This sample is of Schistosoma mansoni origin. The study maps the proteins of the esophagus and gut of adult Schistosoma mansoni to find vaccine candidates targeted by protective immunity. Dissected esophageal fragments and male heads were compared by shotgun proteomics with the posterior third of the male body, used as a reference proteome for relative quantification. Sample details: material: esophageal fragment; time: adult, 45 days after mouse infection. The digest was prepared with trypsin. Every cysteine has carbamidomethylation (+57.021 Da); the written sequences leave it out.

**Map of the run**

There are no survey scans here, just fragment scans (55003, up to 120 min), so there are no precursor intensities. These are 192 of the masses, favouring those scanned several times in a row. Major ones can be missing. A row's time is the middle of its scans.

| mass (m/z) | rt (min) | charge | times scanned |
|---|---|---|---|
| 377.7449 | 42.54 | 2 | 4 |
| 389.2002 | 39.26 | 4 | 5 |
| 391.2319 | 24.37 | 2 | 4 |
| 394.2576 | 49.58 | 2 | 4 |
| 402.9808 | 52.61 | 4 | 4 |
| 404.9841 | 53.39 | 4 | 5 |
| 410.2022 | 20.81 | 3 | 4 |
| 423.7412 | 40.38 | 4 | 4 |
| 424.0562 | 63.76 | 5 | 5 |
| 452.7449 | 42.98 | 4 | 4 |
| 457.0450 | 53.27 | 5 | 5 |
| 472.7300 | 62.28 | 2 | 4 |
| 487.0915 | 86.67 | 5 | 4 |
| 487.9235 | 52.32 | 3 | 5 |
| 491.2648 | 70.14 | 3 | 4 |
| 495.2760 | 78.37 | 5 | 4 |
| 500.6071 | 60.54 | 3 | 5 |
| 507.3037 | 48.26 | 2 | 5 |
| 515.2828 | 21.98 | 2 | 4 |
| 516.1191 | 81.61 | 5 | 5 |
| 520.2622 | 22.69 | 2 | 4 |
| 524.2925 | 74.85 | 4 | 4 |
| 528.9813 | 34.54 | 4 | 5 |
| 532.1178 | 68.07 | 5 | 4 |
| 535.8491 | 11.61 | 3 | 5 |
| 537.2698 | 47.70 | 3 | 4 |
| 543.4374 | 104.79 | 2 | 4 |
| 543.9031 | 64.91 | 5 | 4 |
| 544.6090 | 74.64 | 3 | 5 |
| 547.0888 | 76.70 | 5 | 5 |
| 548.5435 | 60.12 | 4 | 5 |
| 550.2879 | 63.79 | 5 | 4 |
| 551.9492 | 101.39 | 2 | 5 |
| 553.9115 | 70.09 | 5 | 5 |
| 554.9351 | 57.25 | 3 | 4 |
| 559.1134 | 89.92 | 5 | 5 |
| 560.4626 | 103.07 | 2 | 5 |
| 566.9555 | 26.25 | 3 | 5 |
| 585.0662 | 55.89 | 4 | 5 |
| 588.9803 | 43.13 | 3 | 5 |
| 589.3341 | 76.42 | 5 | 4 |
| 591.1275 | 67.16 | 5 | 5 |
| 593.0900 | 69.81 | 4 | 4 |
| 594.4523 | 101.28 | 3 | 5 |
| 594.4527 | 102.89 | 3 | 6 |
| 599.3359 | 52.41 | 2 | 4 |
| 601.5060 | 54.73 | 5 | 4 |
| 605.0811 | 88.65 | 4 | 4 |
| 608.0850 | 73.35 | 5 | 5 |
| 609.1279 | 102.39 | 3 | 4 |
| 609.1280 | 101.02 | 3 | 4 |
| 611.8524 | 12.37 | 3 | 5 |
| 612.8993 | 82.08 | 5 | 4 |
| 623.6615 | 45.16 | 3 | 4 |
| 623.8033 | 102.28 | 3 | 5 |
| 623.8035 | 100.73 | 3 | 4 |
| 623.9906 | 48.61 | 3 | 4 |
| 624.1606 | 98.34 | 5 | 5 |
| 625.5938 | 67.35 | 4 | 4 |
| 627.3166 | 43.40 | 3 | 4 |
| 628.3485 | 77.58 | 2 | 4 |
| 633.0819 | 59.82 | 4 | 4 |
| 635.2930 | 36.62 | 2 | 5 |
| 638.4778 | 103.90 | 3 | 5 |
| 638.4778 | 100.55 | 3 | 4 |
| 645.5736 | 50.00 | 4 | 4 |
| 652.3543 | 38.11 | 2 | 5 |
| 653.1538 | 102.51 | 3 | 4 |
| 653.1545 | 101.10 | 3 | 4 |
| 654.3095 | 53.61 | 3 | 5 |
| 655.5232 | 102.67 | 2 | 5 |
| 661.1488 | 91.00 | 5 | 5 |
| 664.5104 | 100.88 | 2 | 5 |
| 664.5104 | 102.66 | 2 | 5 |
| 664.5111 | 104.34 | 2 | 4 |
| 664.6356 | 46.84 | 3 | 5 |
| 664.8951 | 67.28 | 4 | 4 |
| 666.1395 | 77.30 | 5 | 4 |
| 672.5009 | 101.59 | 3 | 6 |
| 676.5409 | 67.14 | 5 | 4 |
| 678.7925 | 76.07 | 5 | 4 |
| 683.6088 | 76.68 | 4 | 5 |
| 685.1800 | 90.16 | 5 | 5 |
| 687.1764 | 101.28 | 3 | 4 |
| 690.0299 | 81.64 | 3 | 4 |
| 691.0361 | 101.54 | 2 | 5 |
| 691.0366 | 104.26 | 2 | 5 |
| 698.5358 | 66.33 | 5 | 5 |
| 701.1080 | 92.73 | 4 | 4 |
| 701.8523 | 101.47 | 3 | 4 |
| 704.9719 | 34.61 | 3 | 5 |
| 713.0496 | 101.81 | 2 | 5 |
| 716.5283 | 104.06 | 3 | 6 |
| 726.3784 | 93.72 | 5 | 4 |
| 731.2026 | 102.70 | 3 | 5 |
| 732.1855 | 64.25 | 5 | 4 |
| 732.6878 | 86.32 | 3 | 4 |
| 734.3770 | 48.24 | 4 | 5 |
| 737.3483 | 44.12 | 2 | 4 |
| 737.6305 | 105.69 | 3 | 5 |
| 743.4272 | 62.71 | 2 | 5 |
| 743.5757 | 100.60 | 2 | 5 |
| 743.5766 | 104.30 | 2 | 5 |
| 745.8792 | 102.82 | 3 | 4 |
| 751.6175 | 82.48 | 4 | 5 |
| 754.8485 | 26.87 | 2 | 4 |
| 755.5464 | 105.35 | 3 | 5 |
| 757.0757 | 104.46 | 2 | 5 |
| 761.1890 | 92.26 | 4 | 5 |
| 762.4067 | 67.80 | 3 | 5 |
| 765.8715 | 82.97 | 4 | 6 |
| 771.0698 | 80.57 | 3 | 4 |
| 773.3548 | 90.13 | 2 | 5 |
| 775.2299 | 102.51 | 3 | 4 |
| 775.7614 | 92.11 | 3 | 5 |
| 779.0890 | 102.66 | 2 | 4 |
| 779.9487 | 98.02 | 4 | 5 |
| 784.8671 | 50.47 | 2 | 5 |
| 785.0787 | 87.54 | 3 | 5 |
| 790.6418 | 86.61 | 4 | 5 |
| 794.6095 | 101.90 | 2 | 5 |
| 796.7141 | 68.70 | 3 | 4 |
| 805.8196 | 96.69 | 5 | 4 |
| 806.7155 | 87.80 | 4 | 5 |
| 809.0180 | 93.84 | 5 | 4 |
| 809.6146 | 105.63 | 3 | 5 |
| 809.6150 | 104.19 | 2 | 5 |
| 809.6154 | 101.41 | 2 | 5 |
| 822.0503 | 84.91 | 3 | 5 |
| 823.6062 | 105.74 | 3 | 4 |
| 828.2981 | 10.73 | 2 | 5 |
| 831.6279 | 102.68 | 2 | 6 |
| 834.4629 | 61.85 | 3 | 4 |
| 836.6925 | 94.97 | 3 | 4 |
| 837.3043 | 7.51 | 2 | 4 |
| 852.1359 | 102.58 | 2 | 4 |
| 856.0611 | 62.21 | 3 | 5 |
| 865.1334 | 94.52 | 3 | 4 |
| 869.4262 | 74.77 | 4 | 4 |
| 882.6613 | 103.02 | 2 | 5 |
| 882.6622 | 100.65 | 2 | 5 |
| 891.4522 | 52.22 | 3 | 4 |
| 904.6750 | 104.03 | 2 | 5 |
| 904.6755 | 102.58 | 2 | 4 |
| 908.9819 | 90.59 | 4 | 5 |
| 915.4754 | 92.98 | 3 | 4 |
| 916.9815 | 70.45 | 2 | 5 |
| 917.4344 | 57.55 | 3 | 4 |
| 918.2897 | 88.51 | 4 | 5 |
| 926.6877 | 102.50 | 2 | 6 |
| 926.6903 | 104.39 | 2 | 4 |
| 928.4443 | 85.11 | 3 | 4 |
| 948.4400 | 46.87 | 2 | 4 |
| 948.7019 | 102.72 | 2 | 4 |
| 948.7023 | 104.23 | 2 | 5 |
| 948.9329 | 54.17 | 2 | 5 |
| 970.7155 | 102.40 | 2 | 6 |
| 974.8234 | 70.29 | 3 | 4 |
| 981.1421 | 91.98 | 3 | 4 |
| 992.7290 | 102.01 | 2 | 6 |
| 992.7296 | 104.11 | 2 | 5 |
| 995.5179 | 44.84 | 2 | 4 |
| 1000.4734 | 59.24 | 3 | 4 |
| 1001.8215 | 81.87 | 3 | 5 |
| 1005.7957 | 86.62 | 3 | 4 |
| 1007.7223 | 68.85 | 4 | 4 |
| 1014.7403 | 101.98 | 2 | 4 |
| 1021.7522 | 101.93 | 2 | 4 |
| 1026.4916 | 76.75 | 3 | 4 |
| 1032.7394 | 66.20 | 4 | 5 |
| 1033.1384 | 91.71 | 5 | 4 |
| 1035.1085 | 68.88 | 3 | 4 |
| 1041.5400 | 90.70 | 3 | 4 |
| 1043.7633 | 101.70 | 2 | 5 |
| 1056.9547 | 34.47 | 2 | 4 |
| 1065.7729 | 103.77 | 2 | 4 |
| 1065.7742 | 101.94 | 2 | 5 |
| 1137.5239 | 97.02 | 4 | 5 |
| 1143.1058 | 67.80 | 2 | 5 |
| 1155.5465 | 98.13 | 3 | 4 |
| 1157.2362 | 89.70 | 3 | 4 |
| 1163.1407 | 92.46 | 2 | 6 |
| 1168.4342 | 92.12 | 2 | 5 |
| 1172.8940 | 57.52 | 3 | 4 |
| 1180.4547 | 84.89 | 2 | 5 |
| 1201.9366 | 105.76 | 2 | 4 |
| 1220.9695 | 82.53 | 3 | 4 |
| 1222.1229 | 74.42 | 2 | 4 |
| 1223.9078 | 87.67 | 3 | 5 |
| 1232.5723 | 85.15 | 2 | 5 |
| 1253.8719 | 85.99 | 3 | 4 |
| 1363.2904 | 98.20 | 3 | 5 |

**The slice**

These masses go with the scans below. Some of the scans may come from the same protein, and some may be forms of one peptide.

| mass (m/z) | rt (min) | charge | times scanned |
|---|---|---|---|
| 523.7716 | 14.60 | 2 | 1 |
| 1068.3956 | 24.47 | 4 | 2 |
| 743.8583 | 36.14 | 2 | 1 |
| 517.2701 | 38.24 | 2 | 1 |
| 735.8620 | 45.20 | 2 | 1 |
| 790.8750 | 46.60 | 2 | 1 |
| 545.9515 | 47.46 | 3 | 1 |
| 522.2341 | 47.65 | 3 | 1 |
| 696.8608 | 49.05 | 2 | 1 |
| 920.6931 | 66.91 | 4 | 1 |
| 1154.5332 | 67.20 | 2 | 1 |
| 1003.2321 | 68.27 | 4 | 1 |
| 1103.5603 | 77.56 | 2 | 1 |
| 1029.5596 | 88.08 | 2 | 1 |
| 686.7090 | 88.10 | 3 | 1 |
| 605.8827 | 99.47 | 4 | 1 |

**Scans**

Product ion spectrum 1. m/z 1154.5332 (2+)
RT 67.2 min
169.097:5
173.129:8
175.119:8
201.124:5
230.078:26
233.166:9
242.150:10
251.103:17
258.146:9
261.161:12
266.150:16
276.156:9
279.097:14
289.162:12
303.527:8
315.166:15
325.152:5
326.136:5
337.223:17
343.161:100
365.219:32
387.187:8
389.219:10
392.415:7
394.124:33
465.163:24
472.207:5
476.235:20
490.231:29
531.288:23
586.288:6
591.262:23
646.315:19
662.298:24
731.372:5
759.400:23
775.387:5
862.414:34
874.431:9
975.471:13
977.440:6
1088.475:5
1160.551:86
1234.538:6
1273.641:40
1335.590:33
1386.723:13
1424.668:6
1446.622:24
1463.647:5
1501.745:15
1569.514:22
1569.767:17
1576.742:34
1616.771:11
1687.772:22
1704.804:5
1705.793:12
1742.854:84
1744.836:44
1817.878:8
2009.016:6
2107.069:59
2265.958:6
Fragment annotation:
175.119	y1 +R
289.162	y2 +N
531.288	y4 +LE
646.315	y5 +D
759.400	y6 +I
874.431	y7 +D
975.471	y8 +T
1160.551	y10 +GQ
1273.641	y11 +I
1386.723	y12 +I
1501.745	y13 +D
1616.771	y14 +D
1744.836	y16 +GA
279.097	b2 +DY
394.124	b3 +D
465.163	b4 +A
251.103	a2
472.207	int DLEN
ID: DYDAVGADDIIGQTDIDLENR (confidence 0.99)
Source protein: Fer-1-related (A0A5K4EP01)
Apparently also in the isolation window: NDLFLQLQTEQDSLADAEEK/2 at m/z 1154.05, with b2 230.078, y2 276.156, b3 343.161, y4 476.235, b4 490.231, y5 591.262, y6 662.298, b6 731.372, y7 775.387, y8 862.414, y9 977.440, y11 1234.538, y12 1335.590, y13 1463.647, y14 1576.742, y16 1817.878

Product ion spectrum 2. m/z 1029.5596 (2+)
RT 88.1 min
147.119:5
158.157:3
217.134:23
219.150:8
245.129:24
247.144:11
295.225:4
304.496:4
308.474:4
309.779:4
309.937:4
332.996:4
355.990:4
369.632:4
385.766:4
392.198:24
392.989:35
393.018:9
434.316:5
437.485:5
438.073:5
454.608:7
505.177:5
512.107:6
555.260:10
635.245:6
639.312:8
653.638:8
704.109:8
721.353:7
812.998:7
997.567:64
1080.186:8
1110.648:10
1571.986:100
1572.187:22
Fragment annotation:
997.567	y9
1110.648	y10 +L
247.144	b2 +FV
219.150	a2
ID: FVFPFFYLPAENNIVIK (confidence 0.60)
Source protein: Fer-1-related (A0A5K4EP01), if the peptide is right

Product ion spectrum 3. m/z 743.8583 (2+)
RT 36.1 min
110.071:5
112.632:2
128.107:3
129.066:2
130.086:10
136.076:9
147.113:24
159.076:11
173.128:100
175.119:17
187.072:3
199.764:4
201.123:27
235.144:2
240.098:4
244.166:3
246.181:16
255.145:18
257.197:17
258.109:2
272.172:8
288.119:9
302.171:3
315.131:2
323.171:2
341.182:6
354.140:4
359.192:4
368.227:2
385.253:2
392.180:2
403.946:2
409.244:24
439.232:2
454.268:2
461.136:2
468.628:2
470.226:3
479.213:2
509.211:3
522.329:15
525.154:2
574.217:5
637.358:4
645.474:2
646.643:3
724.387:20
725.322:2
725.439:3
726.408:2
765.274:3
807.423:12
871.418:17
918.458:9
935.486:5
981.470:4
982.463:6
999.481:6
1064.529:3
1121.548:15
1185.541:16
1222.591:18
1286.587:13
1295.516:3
Fragment annotation:
147.113	y1 +K
246.181	y2 +V
409.244	y3 +Y
522.329	y4 +I
637.358	y5 +D
724.387	y6 +S
871.418	y7 +M(ox)
999.481	y8 +Q
1185.541	y10 +GE
1286.587	y11 +T
201.123	b2 +SI
302.171	b3 +T
359.192	b4 +G
130.086	y1-NH3
807.423	y7-CH4SO
935.486	y8-CH4SO
981.470	y8-H2O
982.463	y8-NH3
1064.529	y9-CH4SO
1121.548	y10-CH4SO
1222.591	y11-CH4SO
341.182	b4-H2O
470.226	b5-H2O
173.128	a2
159.076	int TG
187.072	int GE
240.098	int EQ-H2O
258.109	int EQ
288.119	int TGE
315.131	int GEQ
392.180	int DIY
479.213	int SDIY
136.076	immonium Y
ID: SITGEQM(ox)SDIYVK (confidence 0.99)
Source protein: Fer-1-related (A0A5K4EP01)

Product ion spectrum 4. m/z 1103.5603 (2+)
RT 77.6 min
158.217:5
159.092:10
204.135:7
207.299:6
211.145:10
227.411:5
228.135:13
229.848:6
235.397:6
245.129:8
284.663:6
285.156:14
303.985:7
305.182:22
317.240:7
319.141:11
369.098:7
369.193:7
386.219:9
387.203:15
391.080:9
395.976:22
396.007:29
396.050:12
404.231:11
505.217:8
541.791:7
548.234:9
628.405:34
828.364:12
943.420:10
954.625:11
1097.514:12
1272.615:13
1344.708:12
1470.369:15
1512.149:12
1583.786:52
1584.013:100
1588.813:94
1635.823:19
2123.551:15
Fragment annotation:
204.135	y2 +GK
305.182	y3 +T
628.405	y6 +PLL
1344.708	y13
1588.813	y15 +PF
228.135	b2 +LN
285.156	b3 +G
319.141	int NGF
505.217	int NGFW
159.092	immonium W
ID: LNGFWPFVNEESGTPLLTGK (confidence 0.90)
Source protein: Fer-1-related (A0A5K4EP01)

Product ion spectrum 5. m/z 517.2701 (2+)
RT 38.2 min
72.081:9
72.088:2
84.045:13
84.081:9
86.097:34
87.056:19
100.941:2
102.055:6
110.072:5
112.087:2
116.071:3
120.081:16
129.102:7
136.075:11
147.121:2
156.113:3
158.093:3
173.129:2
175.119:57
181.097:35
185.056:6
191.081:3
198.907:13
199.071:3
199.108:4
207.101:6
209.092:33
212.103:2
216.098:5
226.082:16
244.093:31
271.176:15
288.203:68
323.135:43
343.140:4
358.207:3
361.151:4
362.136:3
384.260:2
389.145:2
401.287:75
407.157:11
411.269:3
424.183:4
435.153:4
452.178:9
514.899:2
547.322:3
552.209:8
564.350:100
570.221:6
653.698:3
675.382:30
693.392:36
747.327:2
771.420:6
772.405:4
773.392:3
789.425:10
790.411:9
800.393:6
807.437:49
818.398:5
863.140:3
Fragment annotation:
175.119	y1 +R
288.203	y2 +L
401.287	y3 +I
564.350	y4 +Y
693.392	y5 +E
807.437	y6 +N
158.093	y1-NH3
271.176	y2-NH3
384.260	y3-NH3
547.322	y4-NH3
675.382	y5-H2O
789.425	y6-H2O
790.411	y6-NH3
209.092	b2-H2O
323.135	b3-H2O
452.178	b4-H2O
102.055	a1
199.108	a2
212.103	int PN
216.098	int NE-CO
226.082	int NE-H2O
244.093	int NE
389.145	int NEY-H2O
407.157	int NEY
84.045	immonium E-H2O
86.097	immonium L/I
87.056	immonium N
112.087	immonium R-NH3
136.075	immonium Y
ID: EPNEYILR (confidence 0.99)
Source protein: Fer-1-related (A0A5K4EP01)

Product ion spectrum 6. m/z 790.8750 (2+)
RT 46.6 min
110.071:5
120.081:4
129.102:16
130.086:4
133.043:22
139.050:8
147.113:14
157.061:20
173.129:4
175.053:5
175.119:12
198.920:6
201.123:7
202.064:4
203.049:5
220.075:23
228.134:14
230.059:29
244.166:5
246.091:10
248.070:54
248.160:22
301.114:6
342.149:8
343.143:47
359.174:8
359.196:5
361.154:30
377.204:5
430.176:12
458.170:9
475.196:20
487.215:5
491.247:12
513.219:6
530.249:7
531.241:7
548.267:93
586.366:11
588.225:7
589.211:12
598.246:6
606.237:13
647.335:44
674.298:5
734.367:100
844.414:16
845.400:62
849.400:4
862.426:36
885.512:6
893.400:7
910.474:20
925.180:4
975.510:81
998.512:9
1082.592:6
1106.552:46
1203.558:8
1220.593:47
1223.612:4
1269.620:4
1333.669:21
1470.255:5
Fragment annotation:
147.113	y1 +K
248.160	y2 +T
377.204	y3 +E
491.247	y4 +N
548.267	y5 +G
647.335	y6 +V
734.367	y7 +S
862.426	y8 +Q
975.510	y9 +L
1106.552	y10 +M
1220.593	y11 +N
1333.669	y12 +L
248.070	b2 +CS
361.154	b3 +L
475.196	b4 +N
606.237	b5 +M
129.102	y1-H2O
130.086	y1-NH3
359.196	y3-H2O
531.241	y5-NH3
359.174	y7-NH3^2
844.414	y8-H2O
845.400	y8-NH3
1203.558	y11-NH3
230.059	b2-H2O
343.143	b3-H2O
458.170	b4-NH3
588.225	b5-H2O
589.211	b5-NH3
133.043	a1
220.075	a2
173.129	int SL-CO
201.123	int SL
228.134	int LN
246.091	int NM
301.114	int GNE
ID: CSLNMLQSVGNETK (confidence 0.99)
Source protein: Fer-1-related (A0A5K4EP01)

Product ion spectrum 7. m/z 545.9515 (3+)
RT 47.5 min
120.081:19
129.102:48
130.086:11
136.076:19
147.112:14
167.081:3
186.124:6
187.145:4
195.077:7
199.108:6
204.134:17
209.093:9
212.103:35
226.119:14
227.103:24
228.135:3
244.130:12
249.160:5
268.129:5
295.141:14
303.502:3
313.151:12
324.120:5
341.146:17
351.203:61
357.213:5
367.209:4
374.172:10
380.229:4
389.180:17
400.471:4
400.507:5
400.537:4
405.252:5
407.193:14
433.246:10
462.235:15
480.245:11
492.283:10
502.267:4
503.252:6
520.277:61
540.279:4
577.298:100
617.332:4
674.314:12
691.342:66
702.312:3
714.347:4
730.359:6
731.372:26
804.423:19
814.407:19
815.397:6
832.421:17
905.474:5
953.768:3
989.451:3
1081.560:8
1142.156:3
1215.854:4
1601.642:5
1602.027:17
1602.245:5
Fragment annotation:
147.112	y1 +K
204.134	y2 +G
351.203	y3 +F
480.245	y4 +E
577.298	y5 +P
691.342	y6 +N
804.423	y7 +L
905.474	y8 +T
244.130	b2 +DK
407.193	b3 +Y
520.277	b4 +L
617.332	b5 +P
731.372	b6 +N
832.421	b7 +T
129.102	y1-H2O
130.086	y1-NH3
186.124	y2-H2O
462.235	y4-H2O
674.314	y6-NH3
226.119	b2-H2O
227.103	b2-NH3
389.180	b3-H2O
502.267	b4-H2O
503.252	b4-NH3
714.347	b6-NH3
814.407	b7-H2O
815.397	b7-NH3
492.283	a4
540.279	parent-NH3^3
212.103	int PN
228.135	int LN
295.141	int PNT-H2O
313.151	int PNT
341.146	int NPE
374.172	int PEF
405.252	int KYL
120.081	immonium F
136.076	immonium Y
ID: DKYLPNTLNPEFGK (confidence 0.99)
Source protein: Fer-1-related (A0A5K4EP01)

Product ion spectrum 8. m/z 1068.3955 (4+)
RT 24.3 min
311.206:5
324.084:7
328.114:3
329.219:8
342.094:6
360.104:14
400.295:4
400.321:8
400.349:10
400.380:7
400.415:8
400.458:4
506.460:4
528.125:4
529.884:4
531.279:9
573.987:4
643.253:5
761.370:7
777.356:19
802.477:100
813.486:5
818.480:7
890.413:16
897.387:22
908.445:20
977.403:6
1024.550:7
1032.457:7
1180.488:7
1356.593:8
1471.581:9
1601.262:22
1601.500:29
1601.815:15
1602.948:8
Fragment annotation: none made
ID: unassigned

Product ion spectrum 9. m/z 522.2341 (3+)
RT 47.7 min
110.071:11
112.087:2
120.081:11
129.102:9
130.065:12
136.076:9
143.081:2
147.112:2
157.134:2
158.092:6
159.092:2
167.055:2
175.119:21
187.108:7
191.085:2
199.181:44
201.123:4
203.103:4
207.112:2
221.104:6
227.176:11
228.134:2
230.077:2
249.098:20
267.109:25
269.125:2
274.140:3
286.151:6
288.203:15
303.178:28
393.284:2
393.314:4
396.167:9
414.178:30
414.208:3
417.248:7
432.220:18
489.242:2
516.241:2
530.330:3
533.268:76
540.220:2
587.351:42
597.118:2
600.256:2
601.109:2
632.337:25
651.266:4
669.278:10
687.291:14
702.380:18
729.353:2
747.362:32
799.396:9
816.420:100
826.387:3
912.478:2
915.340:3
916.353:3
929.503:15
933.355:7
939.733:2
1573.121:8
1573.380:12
Fragment annotation:
175.119	y1 +R
303.178	y2 +Q
432.220	y3 +E
533.268	y4 +T
632.337	y5 +V
747.362	y6 +D
267.109	b2 +EH
414.178	b3 +F
600.256	b4 +W
687.291	b5 +S
933.355	b7 +MD
158.092	y1-NH3
286.151	y2-NH3
414.208	y3-H2O
516.241	y4-NH3
729.353	y6-H2O
249.098	b2-H2O
396.167	b3-H2O
669.278	b5-H2O
915.340	b7-H2O
201.123	int VT
110.071	immonium H
112.087	immonium R-NH3
120.081	immonium F
159.092	immonium W
ID: EHFWSMDVTEQR (confidence 0.99)
Source protein: Fer-1-related (A0A5K4EP01)
Apparently also in the isolation window: LLNDGLELR/2 at m/z 521.80, with b2 227.176, y2 288.203, y3 417.248, y4 530.330, y5 587.351, y6 702.380, y7 816.420, y8 929.503

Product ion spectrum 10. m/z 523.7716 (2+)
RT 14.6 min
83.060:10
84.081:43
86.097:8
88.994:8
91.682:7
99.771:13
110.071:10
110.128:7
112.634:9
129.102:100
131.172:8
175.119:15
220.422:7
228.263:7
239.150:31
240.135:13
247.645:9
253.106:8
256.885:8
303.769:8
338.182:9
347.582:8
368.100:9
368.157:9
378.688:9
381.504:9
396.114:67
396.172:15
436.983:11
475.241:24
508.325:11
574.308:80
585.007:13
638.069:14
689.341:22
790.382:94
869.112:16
Fragment annotation:
175.119	y1 +R
338.182	y2 +Y
475.241	y3 +H
574.308	y4 +V
689.341	y5 +D
790.382	y6 +T
239.150	b2-H2O
240.135	b2-NH3
84.081	immonium K-NH3
110.071	immonium H
ID: QKTDVHYR (confidence 0.99)
Source protein: Fer-1-related (A0A5K4EP01)

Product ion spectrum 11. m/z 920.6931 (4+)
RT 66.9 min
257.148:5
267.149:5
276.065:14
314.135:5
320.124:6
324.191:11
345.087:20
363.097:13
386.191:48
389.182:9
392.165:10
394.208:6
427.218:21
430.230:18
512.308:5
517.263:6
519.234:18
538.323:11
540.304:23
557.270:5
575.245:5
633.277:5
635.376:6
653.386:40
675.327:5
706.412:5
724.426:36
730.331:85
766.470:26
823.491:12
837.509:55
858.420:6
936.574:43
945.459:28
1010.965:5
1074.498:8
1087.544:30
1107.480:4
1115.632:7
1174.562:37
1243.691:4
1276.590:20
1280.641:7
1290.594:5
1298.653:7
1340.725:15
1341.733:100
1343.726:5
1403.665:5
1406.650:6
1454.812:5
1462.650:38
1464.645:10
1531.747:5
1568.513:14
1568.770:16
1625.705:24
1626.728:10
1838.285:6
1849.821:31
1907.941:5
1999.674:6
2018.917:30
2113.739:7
Fragment annotation:
519.234	y4
633.277	y5 +N
730.331	y6 +P
858.420	y7 +K
945.459	y8 +S
1074.498	y9 +E
1276.590	y11 +TT
1462.650	y13 +GE
1625.705	y14 +Y
2018.917	y18
427.218	b4
540.304	b5 +I
653.386	b6 +L
766.470	b7 +L
837.509	b8 +A
936.574	b9 +V
1298.653	b12 +CDS
635.376	b6-H2O
1280.641	b12-H2O
512.308	a5
276.065	int CD
314.135	int PSE
345.087	int CDS-H2O
363.097	int CDS
389.182	int PQY
394.208	int PAPQ
557.270	int PAPQY
575.245	int PQYGE
ID: LPSEILLAVCDSYSLPAPQYGETTESKPNPSCR (confidence 0.99)
Source protein: Fer-1-related (A0A5K4EP01)

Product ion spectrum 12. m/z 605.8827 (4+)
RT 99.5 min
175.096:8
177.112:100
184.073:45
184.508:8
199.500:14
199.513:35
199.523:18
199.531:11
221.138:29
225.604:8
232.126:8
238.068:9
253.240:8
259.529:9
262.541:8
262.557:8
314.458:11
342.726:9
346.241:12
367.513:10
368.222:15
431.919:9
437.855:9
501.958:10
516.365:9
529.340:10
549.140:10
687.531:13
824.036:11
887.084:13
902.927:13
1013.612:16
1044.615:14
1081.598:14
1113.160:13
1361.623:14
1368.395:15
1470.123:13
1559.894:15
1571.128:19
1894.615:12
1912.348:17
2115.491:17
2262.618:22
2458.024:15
Fragment annotation: none made
ID: unknown

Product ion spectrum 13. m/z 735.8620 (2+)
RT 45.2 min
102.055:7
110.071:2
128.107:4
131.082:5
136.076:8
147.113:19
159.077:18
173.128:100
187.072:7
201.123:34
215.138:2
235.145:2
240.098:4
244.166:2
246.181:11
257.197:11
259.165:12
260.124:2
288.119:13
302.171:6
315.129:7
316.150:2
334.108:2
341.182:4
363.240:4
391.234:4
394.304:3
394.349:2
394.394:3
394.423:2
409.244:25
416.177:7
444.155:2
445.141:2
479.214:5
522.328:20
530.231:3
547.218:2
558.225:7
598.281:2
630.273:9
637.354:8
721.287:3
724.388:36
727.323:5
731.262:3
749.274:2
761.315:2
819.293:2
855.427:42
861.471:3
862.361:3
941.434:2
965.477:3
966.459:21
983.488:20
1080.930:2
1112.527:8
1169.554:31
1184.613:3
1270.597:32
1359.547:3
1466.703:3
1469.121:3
Compared with scan 3, the neutral mass is about 15.99 Da lighter. Shared peaks include that scan's b2, b3, y1, y2, y3, y4, y5 and y6. Moved by the same mass: that scan's y7 to 855.427, y8 to 983.488, y10 to 1169.554, y11 to 1270.597.
Fragment annotation:
147.113	y1 +K
246.181	y2 +V
409.244	y3 +Y
522.328	y4 +I
637.354	y5 +D
724.388	y6 +S
855.427	y7 +M
983.488	y8 +Q
1112.527	y9 +E
1169.554	y10 +G
1270.597	y11 +T
201.123	b2 +SI
302.171	b3 +T
391.234	y3-H2O
965.477	y8-H2O
966.459	y8-NH3
341.182	b4-H2O
598.281	b6-H2O
173.128	a2
131.082	int TG-CO
159.077	int TG
187.072	int GE
215.138	int IT
288.119	int TGE
315.129	int GEQ
316.150	int SDI
334.108	int MSD
416.177	int TGEQ
479.214	int SDIY
102.055	immonium E
136.076	immonium Y
ID: SITGEQMSDIYVK (confidence 0.99)
Source protein: Fer-1-related (A0A5K4EP01)

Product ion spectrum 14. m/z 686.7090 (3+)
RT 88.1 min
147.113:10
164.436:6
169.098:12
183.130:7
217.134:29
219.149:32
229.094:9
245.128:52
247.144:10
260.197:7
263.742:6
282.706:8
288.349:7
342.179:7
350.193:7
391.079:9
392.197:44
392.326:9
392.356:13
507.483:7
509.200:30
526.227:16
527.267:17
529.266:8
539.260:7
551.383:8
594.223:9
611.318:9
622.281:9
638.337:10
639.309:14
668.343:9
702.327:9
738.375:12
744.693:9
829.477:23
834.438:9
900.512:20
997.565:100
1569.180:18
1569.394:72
Fragment annotation:
147.113	y1 +K
260.197	y2 +I
829.477	y7
900.512	y8 +A
997.565	y9 +P
247.144	b2 +FV
638.337	b5 +FPF
219.149	a2
342.179	int NNI
392.197	int FPF
526.227	int PAENN
639.309	int PAENNI
668.343	int PFFYL
ID: FVFPFFYLPAENNIVIK (confidence 0.90)
Source protein: Fer-1-related (A0A5K4EP01)

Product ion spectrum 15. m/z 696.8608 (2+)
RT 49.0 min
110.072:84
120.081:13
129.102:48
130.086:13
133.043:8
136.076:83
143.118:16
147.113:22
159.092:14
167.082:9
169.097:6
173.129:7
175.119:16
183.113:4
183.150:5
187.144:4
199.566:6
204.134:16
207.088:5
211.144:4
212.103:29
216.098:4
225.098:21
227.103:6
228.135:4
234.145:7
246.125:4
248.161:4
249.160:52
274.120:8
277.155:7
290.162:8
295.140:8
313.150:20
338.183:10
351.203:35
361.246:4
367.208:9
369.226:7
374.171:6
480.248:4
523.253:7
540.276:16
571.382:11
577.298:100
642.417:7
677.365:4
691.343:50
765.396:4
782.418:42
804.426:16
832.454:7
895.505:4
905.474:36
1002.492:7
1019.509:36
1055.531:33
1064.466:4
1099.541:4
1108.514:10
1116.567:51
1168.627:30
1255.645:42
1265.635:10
Compared with scan 7, the neutral mass is about 243.13 Da lighter. Shared peaks include scan 7's y1, y2, y3, y4, y5, y6, y7 and y8. Moved by the same mass: that scan's b4 to 277.155 (b2 here).
Fragment annotation:
147.113	y1 +K
204.134	y2 +G
351.203	y3 +F
480.248	y4 +E
577.298	y5 +P
691.343	y6 +N
804.426	y7 +L
905.474	y8 +T
1019.509	y9 +N
1116.567	y10 +P
277.155	b2 +YL
129.102	y1-H2O
130.086	y1-NH3
1002.492	y9-NH3
1099.541	y10-NH3
249.160	a2
183.150	int LP-CO
211.144	int LP
212.103	int PN
216.098	int NT
227.103	int PE
228.135	int LN
295.140	int PNT-H2O
313.150	int PNT
374.171	int PEF
540.276	int PNTLN
120.081	immonium F
136.076	immonium Y
ID: YLPNTLNPEFGK (confidence 0.99)
Source protein: Fer-1-related (A0A5K4EP01)

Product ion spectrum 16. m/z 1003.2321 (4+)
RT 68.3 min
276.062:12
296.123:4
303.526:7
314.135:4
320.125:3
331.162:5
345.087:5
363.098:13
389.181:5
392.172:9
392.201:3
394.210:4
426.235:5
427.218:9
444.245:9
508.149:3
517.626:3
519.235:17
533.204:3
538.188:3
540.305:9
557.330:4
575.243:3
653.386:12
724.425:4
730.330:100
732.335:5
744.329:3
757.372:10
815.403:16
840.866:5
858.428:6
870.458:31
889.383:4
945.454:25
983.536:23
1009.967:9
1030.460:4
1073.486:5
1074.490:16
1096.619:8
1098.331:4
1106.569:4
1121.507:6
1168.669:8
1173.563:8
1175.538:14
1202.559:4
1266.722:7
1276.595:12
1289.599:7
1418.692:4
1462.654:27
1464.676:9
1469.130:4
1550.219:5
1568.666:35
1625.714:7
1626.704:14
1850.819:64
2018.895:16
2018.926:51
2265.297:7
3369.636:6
Against scan 11, this peptide measures about 330.16 Da heavier. Recurring here: scan 11's y6, y7, y8, y9, y11, y13, y14 and y18. Moved by the same mass: scan 11's b4 to 757.372 (b7 here), b5 to 870.458 (b8 here), b6 to 983.536 (b9 here), b7 to 1096.619 (b10 here), b9 to 1266.722 (b12 here).
Fragment annotation:
519.235	y4
730.330	y6 +PN
858.428	y7 +K
945.454	y8 +S
1074.490	y9 +E
1175.538	y10 +T
1276.595	y11 +T
1462.654	y13 +GE
1625.714	y14 +Y
1850.819	y16 +PQ
2018.926	y18 +PA
1009.967	y18^2
331.162	b3 +DSK
444.245	b4 +L
757.372	b7 +PSE
870.458	b8 +I
983.536	b9 +L
1096.619	b10 +L
1266.722	b12 +AV
314.135	b3-NH3
426.235	b4-H2O
427.218	b4-NH3
540.305	b10-NH3^2
276.062	int CD
345.087	int CDS-H2O
363.098	int CDS
389.181	int PQY
394.210	int PAPQ
575.243	int PQYGE
653.386	int PSEILL
1626.704	y14 M+1
ID: DSKLPSEILLAVCDSYSLPAPQYGETTESKPNPSCR (confidence 0.99)
Source protein: Fer-1-related (A0A5K4EP01)

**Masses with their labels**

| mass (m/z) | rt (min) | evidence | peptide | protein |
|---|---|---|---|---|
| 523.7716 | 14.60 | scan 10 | QKTDVHYR | Fer-1-related (A0A5K4EP01) |
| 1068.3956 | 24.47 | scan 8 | unlabelled | - |
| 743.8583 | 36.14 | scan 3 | SITGEQM(ox)SDIYVK | Fer-1-related (A0A5K4EP01) |
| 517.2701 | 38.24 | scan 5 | EPNEYILR | Fer-1-related (A0A5K4EP01) |
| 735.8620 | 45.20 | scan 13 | SITGEQMSDIYVK | Fer-1-related (A0A5K4EP01) |
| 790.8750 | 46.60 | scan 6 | CSLNMLQSVGNETK | Fer-1-related (A0A5K4EP01) |
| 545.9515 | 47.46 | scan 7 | DKYLPNTLNPEFGK | Fer-1-related (A0A5K4EP01) |
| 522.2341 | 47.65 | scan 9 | EHFWSMDVTEQR | Fer-1-related (A0A5K4EP01) |
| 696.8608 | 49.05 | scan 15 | YLPNTLNPEFGK | Fer-1-related (A0A5K4EP01) |
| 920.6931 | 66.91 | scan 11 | LPSEILLAVCDSYSLPAPQYGETTESKPNPSCR | Fer-1-related (A0A5K4EP01) |
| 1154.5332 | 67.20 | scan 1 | DYDAVGADDIIGQTDIDLENR | Fer-1-related (A0A5K4EP01) |
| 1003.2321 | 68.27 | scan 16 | DSKLPSEILLAVCDSYSLPAPQYGETTESKPNPSCR | Fer-1-related (A0A5K4EP01) |
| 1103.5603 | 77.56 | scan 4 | LNGFWPFVNEESGTPLLTGK | Fer-1-related (A0A5K4EP01) |
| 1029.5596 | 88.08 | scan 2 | FVFPFFYLPAENNIVIK (uncertain) | Fer-1-related (A0A5K4EP01), if the peptide is right |
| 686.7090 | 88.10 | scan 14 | FVFPFFYLPAENNIVIK | Fer-1-related (A0A5K4EP01) |
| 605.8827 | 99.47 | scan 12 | unlabelled | - |

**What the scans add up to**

- Scans 1, 3, 4, 5, 6, 7, 9, 10, 11, 13, 14, 15 and 16: 12 peptides of Fer-1-related (A0A5K4EP01). These scans cover residues 1615-1628, 1648-1668, 1693-1728, 1813-1820, 1835-1847, 1857-1864, 1876-1892, 1895-1906, 1947-1960 and 1970-1989 of its 2083 residues. Scan 2 may belong here too.